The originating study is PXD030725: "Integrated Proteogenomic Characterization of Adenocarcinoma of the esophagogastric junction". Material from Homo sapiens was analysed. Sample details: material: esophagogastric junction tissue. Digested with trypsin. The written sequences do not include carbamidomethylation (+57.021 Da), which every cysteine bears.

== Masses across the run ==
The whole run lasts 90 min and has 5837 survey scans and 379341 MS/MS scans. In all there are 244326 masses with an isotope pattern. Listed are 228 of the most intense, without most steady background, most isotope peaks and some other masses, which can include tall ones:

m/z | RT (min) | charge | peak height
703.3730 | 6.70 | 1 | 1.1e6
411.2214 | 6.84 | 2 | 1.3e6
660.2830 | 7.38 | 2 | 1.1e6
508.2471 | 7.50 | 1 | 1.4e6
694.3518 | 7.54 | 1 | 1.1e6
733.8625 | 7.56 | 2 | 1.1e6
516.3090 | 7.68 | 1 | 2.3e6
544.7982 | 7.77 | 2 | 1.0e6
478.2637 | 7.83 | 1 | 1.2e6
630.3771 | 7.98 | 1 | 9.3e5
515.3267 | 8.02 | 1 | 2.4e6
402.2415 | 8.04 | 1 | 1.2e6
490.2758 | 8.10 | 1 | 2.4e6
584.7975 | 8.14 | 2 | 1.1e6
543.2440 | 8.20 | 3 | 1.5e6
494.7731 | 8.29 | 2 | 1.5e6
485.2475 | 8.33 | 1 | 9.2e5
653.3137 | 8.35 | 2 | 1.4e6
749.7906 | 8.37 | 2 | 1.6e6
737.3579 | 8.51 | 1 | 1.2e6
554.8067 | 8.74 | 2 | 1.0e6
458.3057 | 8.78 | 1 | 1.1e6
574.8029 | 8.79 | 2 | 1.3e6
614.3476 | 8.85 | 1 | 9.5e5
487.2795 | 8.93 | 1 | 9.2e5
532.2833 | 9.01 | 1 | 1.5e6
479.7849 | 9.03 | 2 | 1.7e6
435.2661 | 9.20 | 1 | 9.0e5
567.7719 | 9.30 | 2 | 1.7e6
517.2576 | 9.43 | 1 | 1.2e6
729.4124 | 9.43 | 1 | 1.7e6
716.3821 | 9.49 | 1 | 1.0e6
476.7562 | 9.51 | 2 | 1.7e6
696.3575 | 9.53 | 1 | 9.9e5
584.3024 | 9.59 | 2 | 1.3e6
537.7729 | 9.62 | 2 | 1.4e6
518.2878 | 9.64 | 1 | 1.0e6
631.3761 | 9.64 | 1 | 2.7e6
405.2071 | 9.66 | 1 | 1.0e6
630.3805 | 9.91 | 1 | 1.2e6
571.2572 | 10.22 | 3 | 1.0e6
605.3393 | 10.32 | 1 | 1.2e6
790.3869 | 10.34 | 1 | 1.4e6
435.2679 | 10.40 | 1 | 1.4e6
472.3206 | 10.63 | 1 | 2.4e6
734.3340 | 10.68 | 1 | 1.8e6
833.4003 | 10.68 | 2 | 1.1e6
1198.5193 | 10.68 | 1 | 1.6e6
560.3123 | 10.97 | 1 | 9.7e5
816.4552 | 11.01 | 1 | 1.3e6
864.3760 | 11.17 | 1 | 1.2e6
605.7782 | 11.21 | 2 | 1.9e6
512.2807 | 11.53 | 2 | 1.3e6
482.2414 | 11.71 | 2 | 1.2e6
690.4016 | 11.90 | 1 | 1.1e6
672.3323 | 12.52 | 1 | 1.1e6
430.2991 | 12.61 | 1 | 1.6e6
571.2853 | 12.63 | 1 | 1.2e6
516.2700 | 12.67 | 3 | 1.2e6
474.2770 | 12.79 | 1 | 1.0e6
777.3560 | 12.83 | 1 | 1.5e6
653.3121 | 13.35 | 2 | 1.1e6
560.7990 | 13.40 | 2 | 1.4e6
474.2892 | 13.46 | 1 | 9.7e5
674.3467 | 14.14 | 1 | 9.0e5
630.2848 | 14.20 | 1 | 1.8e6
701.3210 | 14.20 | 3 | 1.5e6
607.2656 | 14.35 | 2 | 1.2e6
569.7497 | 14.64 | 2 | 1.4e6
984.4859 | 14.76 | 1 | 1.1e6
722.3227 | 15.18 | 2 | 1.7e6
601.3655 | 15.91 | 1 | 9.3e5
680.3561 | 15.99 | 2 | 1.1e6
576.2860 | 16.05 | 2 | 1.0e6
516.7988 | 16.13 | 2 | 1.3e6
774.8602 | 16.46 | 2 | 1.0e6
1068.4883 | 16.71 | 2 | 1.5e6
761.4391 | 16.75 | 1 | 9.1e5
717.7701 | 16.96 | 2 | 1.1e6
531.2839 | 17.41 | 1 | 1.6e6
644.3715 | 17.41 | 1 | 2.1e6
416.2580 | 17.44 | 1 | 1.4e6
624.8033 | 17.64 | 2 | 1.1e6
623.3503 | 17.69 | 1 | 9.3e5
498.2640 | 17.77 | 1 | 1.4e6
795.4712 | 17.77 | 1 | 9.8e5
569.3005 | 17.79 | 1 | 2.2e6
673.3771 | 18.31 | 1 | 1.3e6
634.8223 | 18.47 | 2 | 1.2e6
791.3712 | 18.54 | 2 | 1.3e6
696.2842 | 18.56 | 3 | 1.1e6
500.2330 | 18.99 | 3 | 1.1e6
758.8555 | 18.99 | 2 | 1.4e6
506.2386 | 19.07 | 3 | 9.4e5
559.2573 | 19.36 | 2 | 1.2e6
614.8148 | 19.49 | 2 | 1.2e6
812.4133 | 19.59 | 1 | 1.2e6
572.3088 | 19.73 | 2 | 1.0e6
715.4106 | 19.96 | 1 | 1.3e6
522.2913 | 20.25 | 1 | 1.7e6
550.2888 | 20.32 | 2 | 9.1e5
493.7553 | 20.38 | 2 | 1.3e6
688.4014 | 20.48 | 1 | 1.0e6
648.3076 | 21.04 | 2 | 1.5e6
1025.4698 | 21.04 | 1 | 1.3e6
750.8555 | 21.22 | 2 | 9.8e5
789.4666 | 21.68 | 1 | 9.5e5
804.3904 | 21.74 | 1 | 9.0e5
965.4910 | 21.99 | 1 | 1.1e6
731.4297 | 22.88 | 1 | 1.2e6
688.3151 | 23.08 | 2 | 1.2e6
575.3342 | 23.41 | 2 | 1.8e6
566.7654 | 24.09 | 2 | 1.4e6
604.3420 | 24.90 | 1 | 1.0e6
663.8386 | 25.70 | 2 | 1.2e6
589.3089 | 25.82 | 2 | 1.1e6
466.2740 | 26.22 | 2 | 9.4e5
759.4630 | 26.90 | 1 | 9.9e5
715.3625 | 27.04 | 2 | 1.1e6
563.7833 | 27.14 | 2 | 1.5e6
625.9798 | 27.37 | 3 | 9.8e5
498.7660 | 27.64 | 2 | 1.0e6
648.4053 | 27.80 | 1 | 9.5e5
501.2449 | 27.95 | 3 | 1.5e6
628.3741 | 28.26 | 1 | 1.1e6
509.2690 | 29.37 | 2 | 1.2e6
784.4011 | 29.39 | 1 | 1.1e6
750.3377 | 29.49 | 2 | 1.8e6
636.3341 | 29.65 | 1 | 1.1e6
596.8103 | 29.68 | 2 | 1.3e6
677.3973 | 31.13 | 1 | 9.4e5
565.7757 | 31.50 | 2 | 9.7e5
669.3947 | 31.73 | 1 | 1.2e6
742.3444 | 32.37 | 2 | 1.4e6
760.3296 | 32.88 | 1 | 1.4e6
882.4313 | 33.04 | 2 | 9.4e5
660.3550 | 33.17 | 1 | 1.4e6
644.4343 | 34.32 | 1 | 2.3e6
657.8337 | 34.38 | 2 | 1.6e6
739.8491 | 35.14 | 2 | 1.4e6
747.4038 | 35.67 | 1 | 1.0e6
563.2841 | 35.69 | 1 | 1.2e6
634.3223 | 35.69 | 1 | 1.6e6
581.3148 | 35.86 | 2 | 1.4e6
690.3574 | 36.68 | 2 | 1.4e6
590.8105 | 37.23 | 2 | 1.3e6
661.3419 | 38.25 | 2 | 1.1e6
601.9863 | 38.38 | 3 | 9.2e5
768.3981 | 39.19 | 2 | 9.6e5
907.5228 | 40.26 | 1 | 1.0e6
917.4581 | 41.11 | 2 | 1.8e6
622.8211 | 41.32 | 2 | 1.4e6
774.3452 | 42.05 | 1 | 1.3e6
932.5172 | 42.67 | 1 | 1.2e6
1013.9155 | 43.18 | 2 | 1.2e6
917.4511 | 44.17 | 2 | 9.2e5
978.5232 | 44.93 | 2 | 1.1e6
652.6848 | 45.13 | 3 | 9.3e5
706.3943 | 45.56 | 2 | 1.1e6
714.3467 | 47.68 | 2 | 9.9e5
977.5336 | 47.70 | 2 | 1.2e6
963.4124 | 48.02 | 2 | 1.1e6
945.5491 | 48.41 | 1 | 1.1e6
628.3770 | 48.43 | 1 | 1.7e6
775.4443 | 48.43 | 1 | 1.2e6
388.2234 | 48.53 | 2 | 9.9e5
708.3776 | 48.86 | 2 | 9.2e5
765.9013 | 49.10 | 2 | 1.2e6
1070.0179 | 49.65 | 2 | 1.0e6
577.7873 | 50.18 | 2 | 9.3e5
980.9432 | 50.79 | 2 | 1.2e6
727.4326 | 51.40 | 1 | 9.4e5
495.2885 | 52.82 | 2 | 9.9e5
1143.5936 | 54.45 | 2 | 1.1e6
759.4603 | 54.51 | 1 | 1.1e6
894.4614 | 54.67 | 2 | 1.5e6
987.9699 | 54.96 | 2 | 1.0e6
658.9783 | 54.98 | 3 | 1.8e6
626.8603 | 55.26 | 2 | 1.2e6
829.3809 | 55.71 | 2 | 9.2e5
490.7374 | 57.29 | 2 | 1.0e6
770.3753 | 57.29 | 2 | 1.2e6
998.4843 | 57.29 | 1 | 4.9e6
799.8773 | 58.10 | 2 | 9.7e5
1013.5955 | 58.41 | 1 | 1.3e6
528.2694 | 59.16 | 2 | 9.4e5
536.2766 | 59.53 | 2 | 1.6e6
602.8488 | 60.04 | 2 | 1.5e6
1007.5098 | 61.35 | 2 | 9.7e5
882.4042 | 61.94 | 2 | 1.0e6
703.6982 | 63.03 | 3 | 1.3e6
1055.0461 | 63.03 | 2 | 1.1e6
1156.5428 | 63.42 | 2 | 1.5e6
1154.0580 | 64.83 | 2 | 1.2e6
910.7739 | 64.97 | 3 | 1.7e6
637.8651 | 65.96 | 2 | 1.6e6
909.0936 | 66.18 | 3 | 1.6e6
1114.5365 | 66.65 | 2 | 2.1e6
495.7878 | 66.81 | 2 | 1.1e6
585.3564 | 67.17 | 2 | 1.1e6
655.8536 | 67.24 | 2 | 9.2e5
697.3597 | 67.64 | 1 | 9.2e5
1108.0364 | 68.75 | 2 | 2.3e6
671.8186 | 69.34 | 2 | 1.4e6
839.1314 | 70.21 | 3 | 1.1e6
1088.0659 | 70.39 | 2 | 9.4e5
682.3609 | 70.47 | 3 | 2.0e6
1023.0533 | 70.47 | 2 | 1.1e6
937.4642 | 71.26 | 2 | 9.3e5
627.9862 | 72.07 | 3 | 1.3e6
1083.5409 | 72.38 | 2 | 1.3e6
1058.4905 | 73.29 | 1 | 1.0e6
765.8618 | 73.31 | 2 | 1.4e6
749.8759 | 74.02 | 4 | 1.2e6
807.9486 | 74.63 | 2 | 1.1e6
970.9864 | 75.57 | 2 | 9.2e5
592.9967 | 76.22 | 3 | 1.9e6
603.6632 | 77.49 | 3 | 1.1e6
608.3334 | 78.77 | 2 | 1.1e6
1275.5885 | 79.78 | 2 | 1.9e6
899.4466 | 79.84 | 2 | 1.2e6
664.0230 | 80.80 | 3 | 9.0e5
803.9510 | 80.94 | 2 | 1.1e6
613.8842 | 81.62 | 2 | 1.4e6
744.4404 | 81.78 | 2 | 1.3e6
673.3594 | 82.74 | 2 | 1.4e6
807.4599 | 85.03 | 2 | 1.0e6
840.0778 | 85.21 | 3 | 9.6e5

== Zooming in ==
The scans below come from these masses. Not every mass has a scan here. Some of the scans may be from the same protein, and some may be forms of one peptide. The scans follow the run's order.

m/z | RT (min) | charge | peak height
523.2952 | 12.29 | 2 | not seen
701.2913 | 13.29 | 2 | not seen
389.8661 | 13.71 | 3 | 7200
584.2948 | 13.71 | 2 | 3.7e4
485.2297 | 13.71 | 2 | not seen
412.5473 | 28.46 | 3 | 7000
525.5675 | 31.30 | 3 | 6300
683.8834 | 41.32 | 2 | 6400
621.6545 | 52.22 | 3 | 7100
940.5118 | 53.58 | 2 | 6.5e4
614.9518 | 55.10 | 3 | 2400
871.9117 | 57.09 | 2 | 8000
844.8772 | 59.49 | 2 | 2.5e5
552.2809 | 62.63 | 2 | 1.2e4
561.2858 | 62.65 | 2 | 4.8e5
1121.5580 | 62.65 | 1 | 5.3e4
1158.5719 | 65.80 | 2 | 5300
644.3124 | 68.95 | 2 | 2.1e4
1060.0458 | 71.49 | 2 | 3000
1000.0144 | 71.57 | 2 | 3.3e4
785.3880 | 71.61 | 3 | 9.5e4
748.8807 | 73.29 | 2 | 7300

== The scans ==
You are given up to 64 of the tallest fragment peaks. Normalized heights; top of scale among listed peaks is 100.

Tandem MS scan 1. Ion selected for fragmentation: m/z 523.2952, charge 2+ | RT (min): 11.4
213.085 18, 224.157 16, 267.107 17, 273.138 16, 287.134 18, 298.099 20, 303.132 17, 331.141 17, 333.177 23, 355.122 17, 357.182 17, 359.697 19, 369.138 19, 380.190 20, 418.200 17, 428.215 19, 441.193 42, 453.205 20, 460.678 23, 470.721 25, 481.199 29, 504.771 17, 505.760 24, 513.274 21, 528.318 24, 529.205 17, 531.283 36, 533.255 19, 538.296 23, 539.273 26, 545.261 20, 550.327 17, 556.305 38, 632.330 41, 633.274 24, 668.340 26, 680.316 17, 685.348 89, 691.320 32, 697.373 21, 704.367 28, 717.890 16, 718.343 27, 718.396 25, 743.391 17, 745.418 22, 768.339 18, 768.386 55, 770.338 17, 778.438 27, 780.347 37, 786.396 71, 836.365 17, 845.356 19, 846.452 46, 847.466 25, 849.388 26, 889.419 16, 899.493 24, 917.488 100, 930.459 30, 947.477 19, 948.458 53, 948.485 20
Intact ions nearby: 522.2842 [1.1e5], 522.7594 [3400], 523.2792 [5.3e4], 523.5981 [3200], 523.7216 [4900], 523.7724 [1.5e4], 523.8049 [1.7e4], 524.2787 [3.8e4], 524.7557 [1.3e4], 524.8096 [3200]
Ion assignments: 917.488 is y8, 685.348 is b6, 786.396 is b7, 768.386 is b7-18, 846.452 is y7, 556.305 is b5, 718.396 is y6, 538.296 is b5-18, 359.697 is y6^2+
Proposed peptides: {"KAQDIETLK": "99%"}
Another precursor seems to contribute: VSDLTQAANK/2 at m/z 523.77, with 531.283 is y5, 632.330 is y6, 745.418 is y7, 947.477 is y9

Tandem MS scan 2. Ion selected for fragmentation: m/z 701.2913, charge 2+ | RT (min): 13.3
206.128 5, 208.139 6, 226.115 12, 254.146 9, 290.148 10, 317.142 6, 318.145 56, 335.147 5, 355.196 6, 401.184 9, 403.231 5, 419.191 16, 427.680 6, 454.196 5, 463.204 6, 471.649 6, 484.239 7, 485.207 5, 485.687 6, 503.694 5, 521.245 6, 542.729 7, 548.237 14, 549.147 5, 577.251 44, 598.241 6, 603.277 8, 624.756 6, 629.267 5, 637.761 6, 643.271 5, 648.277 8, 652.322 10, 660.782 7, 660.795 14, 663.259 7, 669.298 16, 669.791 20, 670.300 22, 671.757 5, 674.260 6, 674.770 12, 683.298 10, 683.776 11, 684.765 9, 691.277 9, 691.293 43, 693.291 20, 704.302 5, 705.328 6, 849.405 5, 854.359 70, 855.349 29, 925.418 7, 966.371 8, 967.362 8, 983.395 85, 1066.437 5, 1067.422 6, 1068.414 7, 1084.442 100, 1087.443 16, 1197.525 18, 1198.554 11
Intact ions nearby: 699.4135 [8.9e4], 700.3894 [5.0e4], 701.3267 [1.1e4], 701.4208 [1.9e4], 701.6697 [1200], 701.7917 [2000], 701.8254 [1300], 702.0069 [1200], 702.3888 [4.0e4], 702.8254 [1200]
Ion assignments: 1084.442 is y8, 983.395 is y7, 854.359 is y6, 318.145 is b3, 577.251 is y4, 691.293 is y5, 693.291 is b6-18, 1197.525 is y9, 669.298 is prec-64^2+, 419.191 is b4, 548.237 is b5, 290.148 is a3, 254.146 is b3-64, 401.184 is b4-18, 966.371 is y7-17, 542.729 is y8^2+, 484.239 is b5-64, 355.196 is b4-64, 1067.422 is y8-17, 674.260 is y5-17, 427.680 is y6^2+, 463.204 is y3, 335.147 is y2, 1066.437 is y8-18
Proposed peptides: {"M[Oxidation]GITEYNNQCR": "99%"}

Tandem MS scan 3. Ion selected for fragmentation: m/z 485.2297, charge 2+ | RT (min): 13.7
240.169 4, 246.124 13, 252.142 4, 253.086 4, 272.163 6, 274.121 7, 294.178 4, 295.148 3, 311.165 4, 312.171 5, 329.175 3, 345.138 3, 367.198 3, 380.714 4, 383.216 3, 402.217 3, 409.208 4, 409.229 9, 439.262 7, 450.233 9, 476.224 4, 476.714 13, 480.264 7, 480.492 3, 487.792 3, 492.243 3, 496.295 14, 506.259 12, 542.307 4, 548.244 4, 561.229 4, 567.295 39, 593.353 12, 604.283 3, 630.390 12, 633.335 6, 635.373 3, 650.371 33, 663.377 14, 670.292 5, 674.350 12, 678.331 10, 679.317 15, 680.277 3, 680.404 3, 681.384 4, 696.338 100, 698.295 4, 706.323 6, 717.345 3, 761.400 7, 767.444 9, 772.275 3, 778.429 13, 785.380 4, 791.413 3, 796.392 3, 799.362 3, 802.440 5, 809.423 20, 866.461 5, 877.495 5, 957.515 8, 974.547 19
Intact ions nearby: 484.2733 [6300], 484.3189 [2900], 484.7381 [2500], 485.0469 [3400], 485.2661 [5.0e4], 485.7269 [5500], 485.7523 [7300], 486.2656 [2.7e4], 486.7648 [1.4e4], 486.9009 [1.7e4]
Ion assignments: 696.338 is y6, 567.295 is y5, 809.423 is y7, 679.317 is y6-17, 246.124 is a2, 476.714 is prec-17^2+, 678.331 is y6-18, 409.229 is y3, 480.264 is y4, 274.121 is b2, 670.292 is a6, 561.229 is b5, 698.295 is b6, 476.224 is prec-18^2+, 791.413 is y7-18, 680.277 is b6-18
Proposed peptides: {"CLESAHPR": "99%"}

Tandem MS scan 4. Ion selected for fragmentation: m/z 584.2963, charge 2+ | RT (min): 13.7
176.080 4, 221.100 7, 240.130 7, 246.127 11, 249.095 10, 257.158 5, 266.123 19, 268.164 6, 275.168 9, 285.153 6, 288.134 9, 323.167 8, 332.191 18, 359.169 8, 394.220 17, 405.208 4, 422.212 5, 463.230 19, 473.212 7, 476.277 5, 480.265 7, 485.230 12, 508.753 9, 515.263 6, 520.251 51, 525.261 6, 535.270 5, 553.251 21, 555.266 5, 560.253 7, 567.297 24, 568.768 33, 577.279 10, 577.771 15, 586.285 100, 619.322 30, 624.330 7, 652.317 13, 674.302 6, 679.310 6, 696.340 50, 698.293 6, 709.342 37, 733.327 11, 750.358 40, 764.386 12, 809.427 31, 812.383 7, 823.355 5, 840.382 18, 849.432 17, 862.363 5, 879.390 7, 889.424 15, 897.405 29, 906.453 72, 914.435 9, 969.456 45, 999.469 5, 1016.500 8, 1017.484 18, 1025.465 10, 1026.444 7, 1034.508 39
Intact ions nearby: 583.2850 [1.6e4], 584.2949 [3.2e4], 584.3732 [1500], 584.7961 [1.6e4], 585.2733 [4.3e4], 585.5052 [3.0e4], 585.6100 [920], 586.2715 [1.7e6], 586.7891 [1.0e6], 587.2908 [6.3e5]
Compared with scan 3, the neutral mass is about 198.13 Da heavier. Recurring here: that scan's y4, y5, y6 and y7.
Ion assignments: 696.340 is y6, 969.456 is y8, 809.427 is y7, 567.297 is y5, 485.230 is y8^2+, 359.169 is b3, 480.265 is y4, 679.310 is y6-17
Proposed peptides: {"VVCLESAHPR": "99%"}

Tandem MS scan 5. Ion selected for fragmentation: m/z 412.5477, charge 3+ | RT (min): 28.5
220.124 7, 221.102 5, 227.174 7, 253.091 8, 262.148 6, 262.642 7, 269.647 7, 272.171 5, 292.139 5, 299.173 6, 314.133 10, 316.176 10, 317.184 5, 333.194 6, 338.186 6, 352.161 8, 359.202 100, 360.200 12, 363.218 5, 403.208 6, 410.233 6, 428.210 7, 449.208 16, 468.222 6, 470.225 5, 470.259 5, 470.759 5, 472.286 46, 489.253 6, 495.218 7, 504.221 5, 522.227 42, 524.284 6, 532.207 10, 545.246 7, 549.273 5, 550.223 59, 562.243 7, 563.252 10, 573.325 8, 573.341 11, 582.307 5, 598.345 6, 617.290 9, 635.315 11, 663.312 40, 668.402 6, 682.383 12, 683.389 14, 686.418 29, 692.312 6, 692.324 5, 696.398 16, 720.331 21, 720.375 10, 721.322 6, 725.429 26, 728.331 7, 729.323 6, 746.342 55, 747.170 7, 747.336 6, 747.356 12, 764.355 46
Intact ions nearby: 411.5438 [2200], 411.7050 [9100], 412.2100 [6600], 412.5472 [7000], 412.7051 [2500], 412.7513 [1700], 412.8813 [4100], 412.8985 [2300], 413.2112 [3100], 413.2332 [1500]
Ion assignments: 359.202 is y3, 550.223 is b5, 746.342 is b7-18, 472.286 is y4, 764.355 is b7, 522.227 is a5, 663.312 is b6, 686.418 is y6, 635.315 is a6, 262.148 is y2, 668.402 is y6-18
Proposed peptides: {"ESVD[Dehydrated]HLTIPSR": "35%", "ES[Dehydrated]VDHLTIPSR": "30%", "E[Dehydrated]SVDHLTIPSR": "20%"}
The site of the modification is ambiguous.

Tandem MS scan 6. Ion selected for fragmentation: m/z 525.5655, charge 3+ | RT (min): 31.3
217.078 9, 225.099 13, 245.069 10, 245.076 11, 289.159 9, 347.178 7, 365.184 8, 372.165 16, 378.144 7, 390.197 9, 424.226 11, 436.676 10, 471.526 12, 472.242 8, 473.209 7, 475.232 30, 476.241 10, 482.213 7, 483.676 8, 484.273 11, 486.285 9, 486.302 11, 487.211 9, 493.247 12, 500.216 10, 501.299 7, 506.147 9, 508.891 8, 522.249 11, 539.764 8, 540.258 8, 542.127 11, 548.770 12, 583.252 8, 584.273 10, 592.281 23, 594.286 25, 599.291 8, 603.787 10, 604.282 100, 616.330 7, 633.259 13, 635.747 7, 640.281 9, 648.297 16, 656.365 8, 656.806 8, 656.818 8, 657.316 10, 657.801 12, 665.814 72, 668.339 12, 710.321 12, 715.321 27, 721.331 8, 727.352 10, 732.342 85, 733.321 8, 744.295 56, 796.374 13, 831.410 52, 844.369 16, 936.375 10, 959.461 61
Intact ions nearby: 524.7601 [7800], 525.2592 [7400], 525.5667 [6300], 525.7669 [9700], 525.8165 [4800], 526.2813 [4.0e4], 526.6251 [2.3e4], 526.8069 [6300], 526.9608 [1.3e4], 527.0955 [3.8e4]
Ion assignments: 604.282 is y4, 732.342 is y5, 665.814 is y10^2+, 959.461 is y7, 744.295 is b6, 831.410 is y6, 715.321 is y5-17, 592.281 is y9^2+, 372.165 is internal FSH, 225.099 is internal SH, 548.770 is y8^2+, 493.247 is internal HQVQ, 245.076 is b2, 657.316 is y10-18^2+ isotope, 217.078 is a2, 289.159 is y2, 539.764 is y8-18^2+, 656.818 is y10-18^2+, 721.331 is y11-18^2+, 540.258 is y8-17^2+
Proposed peptides: {"DEFSHQVQEWNR": "99%"}

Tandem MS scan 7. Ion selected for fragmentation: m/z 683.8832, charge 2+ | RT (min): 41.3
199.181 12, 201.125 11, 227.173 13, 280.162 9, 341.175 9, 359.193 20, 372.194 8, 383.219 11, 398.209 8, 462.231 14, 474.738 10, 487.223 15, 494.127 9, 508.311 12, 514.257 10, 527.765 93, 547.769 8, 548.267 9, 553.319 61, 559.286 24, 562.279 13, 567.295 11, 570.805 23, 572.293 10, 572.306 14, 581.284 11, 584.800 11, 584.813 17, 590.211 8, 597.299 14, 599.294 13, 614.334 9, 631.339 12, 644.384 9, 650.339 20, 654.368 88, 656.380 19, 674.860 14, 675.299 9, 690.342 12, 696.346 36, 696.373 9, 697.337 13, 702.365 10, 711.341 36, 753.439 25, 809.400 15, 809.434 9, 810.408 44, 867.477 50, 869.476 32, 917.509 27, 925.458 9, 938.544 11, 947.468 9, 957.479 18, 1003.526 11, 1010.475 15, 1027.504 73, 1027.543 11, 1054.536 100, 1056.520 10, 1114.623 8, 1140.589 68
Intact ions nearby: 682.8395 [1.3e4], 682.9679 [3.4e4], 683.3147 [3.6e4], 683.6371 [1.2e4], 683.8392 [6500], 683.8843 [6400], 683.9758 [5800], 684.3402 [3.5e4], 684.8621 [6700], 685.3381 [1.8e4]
Ion assignments: 654.368 is y6, 1027.504 is y9, 1140.589 is y10, 553.319 is y5, 867.477 is y8, 753.439 is y7, 570.805 is y10^2+, 1010.475 is y9-17, 597.299 is b5-17, 227.173 is b2, 562.279 is y10-17^2+, 199.181 is a2, 383.219 is y3, 514.257 is y9^2+, 696.373 is b6-17, 614.334 is b5
Proposed peptides: {"LIICNVTGIAHR": "99%"}
Another precursor seems to contribute: TVLPFVNTHPDK/2 at m/z 684.37, with 359.193 is y3, 711.341 is y6, 810.408 is y7, 957.479 is y8, 1054.536 is y9

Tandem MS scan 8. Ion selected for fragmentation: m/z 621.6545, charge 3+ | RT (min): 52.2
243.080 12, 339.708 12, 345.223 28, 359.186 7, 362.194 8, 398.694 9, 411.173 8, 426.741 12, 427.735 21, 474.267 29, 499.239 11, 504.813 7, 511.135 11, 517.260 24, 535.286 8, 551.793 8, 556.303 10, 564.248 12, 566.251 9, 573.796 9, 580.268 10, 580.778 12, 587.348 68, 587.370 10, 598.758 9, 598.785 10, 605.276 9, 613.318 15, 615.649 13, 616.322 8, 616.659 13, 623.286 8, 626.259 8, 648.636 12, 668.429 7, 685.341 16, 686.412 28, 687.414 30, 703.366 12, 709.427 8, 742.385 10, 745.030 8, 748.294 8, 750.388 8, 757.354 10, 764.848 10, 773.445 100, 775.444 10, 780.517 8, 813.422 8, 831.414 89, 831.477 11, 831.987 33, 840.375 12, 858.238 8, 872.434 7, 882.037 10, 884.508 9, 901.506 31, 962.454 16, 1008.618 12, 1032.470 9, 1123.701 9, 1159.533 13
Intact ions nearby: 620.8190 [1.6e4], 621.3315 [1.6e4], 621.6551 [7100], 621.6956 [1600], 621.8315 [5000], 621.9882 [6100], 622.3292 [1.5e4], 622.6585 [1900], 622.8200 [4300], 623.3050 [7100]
Ion assignments: 773.445 is y7, 831.414 is b8, 587.348 is y5, 901.506 is y8, 474.267 is y4, 345.223 is y3, 686.412 is y6, 517.260 is b5, 962.454 is b9, 685.341 is b7-18, 615.649 is prec-18^3+, 1159.533 is b11-18, 703.366 is b7, 499.239 is b5-18, 580.268 is b11-18^2+, 616.322 is b6, 359.186 is b3
Proposed peptides: {"KTESAVSQMQSVIELGR": "99%"}

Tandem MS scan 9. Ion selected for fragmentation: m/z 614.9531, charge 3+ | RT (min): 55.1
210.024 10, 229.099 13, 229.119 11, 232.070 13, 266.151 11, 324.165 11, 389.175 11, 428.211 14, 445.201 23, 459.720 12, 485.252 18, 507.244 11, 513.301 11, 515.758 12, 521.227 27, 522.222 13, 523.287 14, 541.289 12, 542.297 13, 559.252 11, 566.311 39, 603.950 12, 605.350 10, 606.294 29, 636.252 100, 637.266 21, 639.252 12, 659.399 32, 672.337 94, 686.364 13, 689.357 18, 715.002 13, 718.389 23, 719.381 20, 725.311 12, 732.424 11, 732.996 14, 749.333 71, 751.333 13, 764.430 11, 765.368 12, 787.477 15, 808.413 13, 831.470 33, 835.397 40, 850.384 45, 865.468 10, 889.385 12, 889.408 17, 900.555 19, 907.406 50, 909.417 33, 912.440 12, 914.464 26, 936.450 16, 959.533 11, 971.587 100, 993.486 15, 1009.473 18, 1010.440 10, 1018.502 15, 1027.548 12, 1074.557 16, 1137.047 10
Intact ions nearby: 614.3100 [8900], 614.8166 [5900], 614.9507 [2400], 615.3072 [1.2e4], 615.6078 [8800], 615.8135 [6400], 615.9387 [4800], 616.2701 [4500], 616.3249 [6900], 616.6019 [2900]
Ion assignments: 636.252 is y4, 672.337 is b6, 749.333 is y5, 907.406 is y7, 850.384 is y6, 835.397 is b7, 521.227 is y3, 445.201 is y7-18^2+, 889.408 is y7-18, 936.450 is b8, 523.287 is b5-18, 428.211 is b4, 459.720 is b8-18^2+, 541.289 is b5, 513.301 is a5
Proposed peptides: {"[Delta:H(2)C(2)]-KGTDIMYTGTLDCWR": "50%", "another sequence or form": "50%"}

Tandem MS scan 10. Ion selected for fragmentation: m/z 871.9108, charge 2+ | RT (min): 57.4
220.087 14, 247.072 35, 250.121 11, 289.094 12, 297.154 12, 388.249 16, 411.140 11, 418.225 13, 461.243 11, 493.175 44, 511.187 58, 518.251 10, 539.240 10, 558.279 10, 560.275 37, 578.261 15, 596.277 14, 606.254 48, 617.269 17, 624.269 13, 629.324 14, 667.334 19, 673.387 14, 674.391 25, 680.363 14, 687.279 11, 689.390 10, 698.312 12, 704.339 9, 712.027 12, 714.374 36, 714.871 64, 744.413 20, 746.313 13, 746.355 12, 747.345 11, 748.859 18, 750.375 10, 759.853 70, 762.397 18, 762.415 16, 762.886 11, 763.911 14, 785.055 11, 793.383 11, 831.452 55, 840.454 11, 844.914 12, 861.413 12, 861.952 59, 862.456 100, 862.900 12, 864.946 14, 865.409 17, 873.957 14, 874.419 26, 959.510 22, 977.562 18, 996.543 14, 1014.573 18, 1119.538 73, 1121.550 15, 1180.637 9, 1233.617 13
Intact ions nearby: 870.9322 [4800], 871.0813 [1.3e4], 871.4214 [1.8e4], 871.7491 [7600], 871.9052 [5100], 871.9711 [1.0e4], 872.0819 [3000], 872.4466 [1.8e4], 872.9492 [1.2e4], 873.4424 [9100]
Ion assignments: 1119.538 is y11, 511.187 is b4, 831.452 is y9, 606.254 is b5-18, 493.175 is b4-18, 560.275 is y11^2+, 247.072 is b2, 959.510 is y10, 744.413 is y8, 667.334 is y13^2+, 748.859 is y14^2+, 388.249 is y4, 673.387 is y7, 624.269 is b5, 862.900 is prec-18^2+
Proposed peptides: {"DMYTICQSAGLDGLAK": "99%"}

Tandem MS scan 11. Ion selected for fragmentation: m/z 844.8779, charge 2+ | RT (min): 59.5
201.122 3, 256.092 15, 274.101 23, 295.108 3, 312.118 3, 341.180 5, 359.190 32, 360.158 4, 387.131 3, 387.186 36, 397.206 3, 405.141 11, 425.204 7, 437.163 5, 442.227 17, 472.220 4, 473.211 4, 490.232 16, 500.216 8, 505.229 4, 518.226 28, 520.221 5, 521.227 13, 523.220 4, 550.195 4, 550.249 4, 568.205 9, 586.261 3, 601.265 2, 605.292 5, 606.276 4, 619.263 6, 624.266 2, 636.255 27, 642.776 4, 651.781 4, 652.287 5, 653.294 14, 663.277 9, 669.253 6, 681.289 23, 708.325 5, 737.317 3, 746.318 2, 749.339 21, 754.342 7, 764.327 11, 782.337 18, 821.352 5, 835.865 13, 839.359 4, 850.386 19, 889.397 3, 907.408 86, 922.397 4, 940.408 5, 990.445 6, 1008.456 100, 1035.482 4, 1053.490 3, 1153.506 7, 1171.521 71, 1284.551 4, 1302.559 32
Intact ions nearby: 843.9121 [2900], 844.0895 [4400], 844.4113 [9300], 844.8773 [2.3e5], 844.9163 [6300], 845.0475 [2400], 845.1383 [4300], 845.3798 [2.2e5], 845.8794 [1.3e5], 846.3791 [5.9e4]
Ion assignments: 1008.456 is y8, 907.408 is y7, 1171.521 is y9, 387.186 is b4, 359.190 is a4, 1302.559 is y10, 518.226 is b5, 636.255 is y4, 681.289 is b6, 274.101 is b3, 749.339 is y5, 850.386 is y6, 782.337 is b7, 490.232 is a5, 256.092 is b3-18, 653.294 is a6, 835.865 is prec-18^2+, 521.227 is y3, 764.327 is b7-18, 663.277 is b6-18, 500.216 is b5-18, 754.342 is a7, 1153.506 is y9-18, 990.445 is y8-18, 708.325 is y11^2+, 652.287 is y10^2+ isotope, 821.352 is b8-18, 940.408 is b9, 839.359 is b8, 651.781 is y10^2+, 642.776 is y10-18^2+, 922.397 is b9-18, 360.158 is internal DIM, 523.220 is internal DIMY, 1284.551 is y10-18, 1035.482 is b10-18, 889.397 is y7-18, 586.261 is y9^2+, 1053.490 is b10, 295.108 is internal MY
Proposed peptides: {"GTDIMYTGTLDCWR": "99%"}

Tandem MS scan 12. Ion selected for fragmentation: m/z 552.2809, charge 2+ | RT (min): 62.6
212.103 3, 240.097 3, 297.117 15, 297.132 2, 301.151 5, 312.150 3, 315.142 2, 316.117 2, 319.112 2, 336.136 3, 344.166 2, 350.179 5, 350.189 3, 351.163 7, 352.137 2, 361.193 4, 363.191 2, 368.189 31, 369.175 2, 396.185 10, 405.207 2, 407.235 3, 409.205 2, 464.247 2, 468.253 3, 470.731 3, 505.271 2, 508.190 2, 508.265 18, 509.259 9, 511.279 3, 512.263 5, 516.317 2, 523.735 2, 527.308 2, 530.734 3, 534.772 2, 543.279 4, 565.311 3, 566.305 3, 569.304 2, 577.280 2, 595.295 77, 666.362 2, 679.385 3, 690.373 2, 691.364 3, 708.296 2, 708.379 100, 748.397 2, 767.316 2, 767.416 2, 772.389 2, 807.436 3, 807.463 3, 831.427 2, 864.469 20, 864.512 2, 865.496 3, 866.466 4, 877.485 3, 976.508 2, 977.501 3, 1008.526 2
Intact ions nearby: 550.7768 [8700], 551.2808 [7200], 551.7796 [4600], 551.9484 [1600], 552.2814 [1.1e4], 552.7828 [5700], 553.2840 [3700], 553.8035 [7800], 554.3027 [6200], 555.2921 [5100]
Ion assignments: 708.379 is y5, 595.295 is y4, 368.189 is a4, 864.469 is y7, 508.265 is y3, 297.117 is b3, 396.185 is b4, 543.279 is prec-18^2+, 361.193 is y2, 240.097 is b2, 212.103 is a2, 690.373 is y5-18, 344.166 is y2-17, 577.280 is y4-18
Proposed peptides: {"[Glu->pyro-Glu]-EQGVLSFWR": "75%", "another sequence or form": "25%"}

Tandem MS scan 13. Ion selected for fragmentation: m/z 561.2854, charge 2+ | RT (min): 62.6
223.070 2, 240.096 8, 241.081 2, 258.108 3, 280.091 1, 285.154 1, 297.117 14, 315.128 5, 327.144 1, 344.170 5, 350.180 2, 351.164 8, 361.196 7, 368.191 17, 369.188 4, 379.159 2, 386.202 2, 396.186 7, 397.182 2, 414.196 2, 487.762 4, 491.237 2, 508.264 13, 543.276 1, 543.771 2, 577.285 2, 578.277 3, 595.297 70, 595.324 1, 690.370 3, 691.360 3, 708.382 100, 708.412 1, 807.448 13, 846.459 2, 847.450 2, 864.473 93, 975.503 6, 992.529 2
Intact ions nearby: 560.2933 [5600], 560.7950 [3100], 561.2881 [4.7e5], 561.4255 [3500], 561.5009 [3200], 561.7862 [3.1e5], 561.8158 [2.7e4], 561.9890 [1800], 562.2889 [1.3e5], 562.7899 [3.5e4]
Ion assignments: 708.382 is y5, 864.473 is y7, 595.297 is y4, 297.117 is b3-18, 508.264 is y3, 807.448 is y6, 240.096 is b2-18, 396.186 is b4-18, 361.196 is y2, 975.503 is y8-17, 315.128 is b3, 344.170 is y2-17, 487.762 is y8-18^2+, 690.370 is y5-18, 578.277 is y4-17, 691.360 is y5-17, 258.108 is b2, 491.237 is y3-17, 386.202 is a4, 847.450 is y7-17, 414.196 is b4, 241.081 is b2-17, 577.285 is y4-18, 992.529 is y8, 846.459 is y7-18, 285.154 is internal QGV
Proposed peptides: {"EQGVLSFWR": "99%"}

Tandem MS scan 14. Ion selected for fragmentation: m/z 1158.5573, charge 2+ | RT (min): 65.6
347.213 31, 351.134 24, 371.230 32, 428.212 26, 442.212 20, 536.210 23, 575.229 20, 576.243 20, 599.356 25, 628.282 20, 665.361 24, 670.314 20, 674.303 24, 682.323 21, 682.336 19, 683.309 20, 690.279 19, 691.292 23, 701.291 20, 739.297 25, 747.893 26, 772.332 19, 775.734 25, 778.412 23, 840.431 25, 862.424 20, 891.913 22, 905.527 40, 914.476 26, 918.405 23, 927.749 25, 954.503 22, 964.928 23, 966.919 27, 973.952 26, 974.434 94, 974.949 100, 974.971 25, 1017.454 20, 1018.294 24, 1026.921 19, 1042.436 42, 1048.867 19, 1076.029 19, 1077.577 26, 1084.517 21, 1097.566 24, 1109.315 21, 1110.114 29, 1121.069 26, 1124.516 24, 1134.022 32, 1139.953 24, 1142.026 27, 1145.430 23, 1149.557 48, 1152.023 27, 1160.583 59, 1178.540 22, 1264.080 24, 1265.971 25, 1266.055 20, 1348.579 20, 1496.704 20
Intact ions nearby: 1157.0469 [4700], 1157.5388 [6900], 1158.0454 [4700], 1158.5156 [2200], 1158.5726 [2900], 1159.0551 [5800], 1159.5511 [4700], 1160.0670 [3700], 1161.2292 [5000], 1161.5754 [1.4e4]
Ion assignments: none
Proposed peptides: unknown

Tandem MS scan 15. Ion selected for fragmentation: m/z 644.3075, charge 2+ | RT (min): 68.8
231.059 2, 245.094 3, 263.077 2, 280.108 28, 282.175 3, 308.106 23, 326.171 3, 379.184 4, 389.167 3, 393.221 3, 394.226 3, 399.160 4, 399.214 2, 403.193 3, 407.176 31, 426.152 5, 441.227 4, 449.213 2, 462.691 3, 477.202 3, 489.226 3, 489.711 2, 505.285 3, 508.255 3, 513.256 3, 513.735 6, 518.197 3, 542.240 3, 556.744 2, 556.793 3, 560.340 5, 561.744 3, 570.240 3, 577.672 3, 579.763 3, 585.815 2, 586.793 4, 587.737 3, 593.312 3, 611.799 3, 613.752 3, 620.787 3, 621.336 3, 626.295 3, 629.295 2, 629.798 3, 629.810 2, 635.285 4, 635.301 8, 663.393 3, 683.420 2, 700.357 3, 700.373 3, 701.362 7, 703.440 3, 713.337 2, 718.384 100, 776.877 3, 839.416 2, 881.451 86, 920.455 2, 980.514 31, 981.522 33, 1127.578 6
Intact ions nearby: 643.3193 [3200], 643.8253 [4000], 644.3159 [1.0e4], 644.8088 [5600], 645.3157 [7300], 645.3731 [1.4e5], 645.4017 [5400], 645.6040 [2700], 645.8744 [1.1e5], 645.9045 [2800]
Ion assignments: 718.384 is y6, 881.451 is y7, 981.522 is y8 isotope, 407.176 is b3, 980.514 is y8, 280.108 is a2, 308.106 is b2, 635.301 is prec-18^2+, 701.362 is y6-17, 1127.578 is y9, 441.227 is y7^2+, 379.184 is a3, 570.240 is b4, 389.167 is b3-18, 700.373 is y6-18, 326.171 is internal PLD, 621.336 is y5, 542.240 is a4, 508.255 is y4, 393.221 is y3
Proposed peptides: {"CFVYPLDFAR": "99%"}

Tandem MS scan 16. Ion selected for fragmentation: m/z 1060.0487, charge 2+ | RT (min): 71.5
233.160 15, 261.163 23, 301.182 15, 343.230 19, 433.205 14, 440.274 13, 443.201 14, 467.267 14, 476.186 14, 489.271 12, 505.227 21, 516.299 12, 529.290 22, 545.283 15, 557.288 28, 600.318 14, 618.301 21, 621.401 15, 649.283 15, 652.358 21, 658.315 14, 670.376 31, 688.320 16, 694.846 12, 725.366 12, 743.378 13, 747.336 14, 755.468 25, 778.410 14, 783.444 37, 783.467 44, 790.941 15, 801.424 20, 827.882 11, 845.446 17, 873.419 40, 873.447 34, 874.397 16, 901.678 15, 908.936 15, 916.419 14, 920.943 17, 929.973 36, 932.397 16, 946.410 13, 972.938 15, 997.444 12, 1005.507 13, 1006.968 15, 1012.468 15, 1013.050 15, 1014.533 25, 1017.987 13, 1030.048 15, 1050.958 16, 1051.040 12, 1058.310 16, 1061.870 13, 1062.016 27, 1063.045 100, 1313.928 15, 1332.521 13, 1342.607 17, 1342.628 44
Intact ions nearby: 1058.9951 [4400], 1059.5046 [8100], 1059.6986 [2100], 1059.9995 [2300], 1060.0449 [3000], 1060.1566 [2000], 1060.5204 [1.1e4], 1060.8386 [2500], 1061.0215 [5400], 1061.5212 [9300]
Ion assignments: none
Proposed peptides: not identified

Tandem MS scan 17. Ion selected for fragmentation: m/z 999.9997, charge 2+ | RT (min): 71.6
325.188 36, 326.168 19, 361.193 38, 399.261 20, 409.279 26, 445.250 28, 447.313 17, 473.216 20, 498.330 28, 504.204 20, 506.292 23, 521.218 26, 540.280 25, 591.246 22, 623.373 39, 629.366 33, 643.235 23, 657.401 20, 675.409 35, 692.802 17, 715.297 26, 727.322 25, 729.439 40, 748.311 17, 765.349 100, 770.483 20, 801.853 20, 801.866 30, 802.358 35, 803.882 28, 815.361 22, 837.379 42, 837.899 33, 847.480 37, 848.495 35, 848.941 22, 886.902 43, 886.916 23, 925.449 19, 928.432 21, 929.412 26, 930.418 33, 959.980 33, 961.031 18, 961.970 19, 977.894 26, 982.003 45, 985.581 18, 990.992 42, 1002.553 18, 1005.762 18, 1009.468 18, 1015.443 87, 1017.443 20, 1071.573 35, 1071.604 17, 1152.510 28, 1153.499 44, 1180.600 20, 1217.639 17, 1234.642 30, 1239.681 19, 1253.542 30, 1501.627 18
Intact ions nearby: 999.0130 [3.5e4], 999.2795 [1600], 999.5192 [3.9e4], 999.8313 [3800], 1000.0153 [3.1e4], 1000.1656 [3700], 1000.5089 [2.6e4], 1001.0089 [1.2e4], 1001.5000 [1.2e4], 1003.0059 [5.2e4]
Ion assignments: 765.349 is y5, 1015.443 is y7, 837.379 is y13^2+, 990.992 is prec-18^2+, 361.193 is y2, 847.480 is b8, 1071.573 is b10, 1253.542 is y9, 1234.642 is b11, 801.866 is y12^2+, 498.330 is b5, 1152.510 is y8, 886.916 is y14^2+, 928.432 is y6, 504.204 is y3-17, 473.216 is internal FTHS, 748.311 is y5-17
Proposed peptides: {"LLVATTFTHSYPFCWR": "99%"}

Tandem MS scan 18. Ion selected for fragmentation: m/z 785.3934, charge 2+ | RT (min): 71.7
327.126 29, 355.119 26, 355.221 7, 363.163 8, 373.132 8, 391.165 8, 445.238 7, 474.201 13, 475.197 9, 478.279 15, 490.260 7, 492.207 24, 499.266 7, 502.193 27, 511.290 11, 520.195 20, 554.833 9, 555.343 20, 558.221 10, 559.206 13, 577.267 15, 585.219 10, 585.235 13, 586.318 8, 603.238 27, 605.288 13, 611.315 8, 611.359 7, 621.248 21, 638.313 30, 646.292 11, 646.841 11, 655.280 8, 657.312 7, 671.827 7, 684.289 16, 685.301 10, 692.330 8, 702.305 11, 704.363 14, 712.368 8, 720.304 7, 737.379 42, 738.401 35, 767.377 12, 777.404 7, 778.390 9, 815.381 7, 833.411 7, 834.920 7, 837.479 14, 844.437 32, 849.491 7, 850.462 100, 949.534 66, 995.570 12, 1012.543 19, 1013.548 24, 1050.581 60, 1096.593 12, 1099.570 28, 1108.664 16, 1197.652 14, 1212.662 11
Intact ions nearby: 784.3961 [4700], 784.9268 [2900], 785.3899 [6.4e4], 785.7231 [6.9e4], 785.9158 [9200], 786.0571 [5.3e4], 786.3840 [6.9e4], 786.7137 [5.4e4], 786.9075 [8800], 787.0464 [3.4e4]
Ion assignments: 850.462 is y7, 949.534 is y8, 1050.581 is y9, 737.379 is y6, 638.313 is y5, 502.193 is b5-18, 603.238 is b6-18, 355.119 is b4-18, 492.207 is a5, 621.248 is b6, 520.195 is b5, 1197.652 is y10, 702.305 is b7-18, 373.132 is b4, 815.381 is b8-18, 833.411 is b8
Proposed peptides: {"EN[Deamidated]GAFTVLVDNYVK": "85%", "another sequence or form": "15%"}

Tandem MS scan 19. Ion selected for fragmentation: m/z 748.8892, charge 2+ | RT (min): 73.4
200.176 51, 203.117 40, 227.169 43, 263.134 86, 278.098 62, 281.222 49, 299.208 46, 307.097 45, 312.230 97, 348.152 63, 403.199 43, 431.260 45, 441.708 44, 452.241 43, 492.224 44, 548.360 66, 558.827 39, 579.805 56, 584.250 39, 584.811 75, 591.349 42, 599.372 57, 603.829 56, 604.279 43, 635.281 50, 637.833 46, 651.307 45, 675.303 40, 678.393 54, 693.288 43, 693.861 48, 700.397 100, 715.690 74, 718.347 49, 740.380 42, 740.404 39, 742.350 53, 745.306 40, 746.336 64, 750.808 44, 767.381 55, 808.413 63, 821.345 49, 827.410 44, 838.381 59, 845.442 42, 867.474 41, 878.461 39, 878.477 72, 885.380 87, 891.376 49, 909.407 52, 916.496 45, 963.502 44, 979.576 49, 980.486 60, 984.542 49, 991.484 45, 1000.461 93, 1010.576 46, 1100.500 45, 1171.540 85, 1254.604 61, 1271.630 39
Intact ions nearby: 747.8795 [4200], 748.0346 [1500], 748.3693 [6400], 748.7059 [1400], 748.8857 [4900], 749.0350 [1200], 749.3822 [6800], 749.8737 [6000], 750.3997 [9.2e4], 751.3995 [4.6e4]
Ion assignments: 263.134 is y2, 1171.540 is y10, 599.372 is b6, 984.542 is b9, 1100.500 is y9, 227.169 is b2, 740.380 is prec-17^2+
Proposed peptides: {"LLVATTFTHSYPF": "65%", "another sequence or form": "35%"}

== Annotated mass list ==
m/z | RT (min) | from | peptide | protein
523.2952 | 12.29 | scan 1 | KAQDIETLK | SUPT6H
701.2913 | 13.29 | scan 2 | M[Oxidation]GITEYNNQCR | IARS1
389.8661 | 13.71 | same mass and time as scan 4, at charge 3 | VVCLESAHPR | LEMD2
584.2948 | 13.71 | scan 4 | VVCLESAHPR | LEMD2
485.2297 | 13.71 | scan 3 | CLESAHPR | LEMD2
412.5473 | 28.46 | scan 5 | ESVD[Dehydrated]HLTIPSR (site uncertain) | IARS1
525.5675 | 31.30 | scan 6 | DEFSHQVQEWNR | SUPT6H
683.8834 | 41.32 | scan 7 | LIICNVTGIAHR | SUPT6H
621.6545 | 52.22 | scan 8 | KTESAVSQMQSVIELGR | IARS1
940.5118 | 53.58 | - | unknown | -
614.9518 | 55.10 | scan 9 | [Delta:H(2)C(2)]-KGTDIMYTGTLDCWR (only a guess) | SLC25A5, if the peptide is right
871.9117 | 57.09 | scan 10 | DMYTICQSAGLDGLAK | SUPT6H
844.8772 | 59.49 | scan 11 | GTDIMYTGTLDCWR | SLC25A5
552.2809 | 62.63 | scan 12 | [Glu->pyro-Glu]-EQGVLSFWR (uncertain) | SLC25A5 (or a close relative), if the peptide is right
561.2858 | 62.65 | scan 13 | EQGVLSFWR | SLC25A5 (or a close relative)
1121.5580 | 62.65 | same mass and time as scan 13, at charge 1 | EQGVLSFWR | SLC25A5 (or a close relative)
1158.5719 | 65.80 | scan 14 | unknown | -
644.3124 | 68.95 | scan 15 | CFVYPLDFAR | SLC25A5 (or a close relative)
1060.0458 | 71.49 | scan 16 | unknown | -
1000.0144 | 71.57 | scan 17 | LLVATTFTHSYPFCWR | IARS1
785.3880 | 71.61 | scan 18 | EN[Deamidated]GAFTVLVDNYVK | IARS1
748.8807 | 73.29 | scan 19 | LLVATTFTHSYPF (uncertain) | IARS1, if the peptide is right

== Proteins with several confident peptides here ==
- Scans 1, 6, 7 and 10: 4 peptides of Transcription elongation factor SPT6 (SUPT6H, Q7KZ85). These scans cover residues 522-537, 696-707, 829-837 and 1166-1177 of its 1726 residues.
- Scans 2, 5, 8, 17 and 18: 5 peptides of Isoleucine--tRNA ligase, cytoplasmic (IARS1, P41252). These scans cover residues 111-121, 301-314, 387-402, 501-511 and 817-833 of its 1262 residues. Scan 19 may belong here too.
- Scans 3 and 4: 2 peptides of LEM domain-containing protein 2 (LEMD2, Q8NC56). These scans cover residues 353-362 of its 503 residues.
- Scans 11, 13 and 15: 3 peptides of ADP/ATP translocase 2 (SLC25A5, P05141). These scans cover residues 64-72, 129-138 and 246-259 of its 298 residues. 2 of the peptides could also come from a close relative. Scans 9 and 12 may belong here too.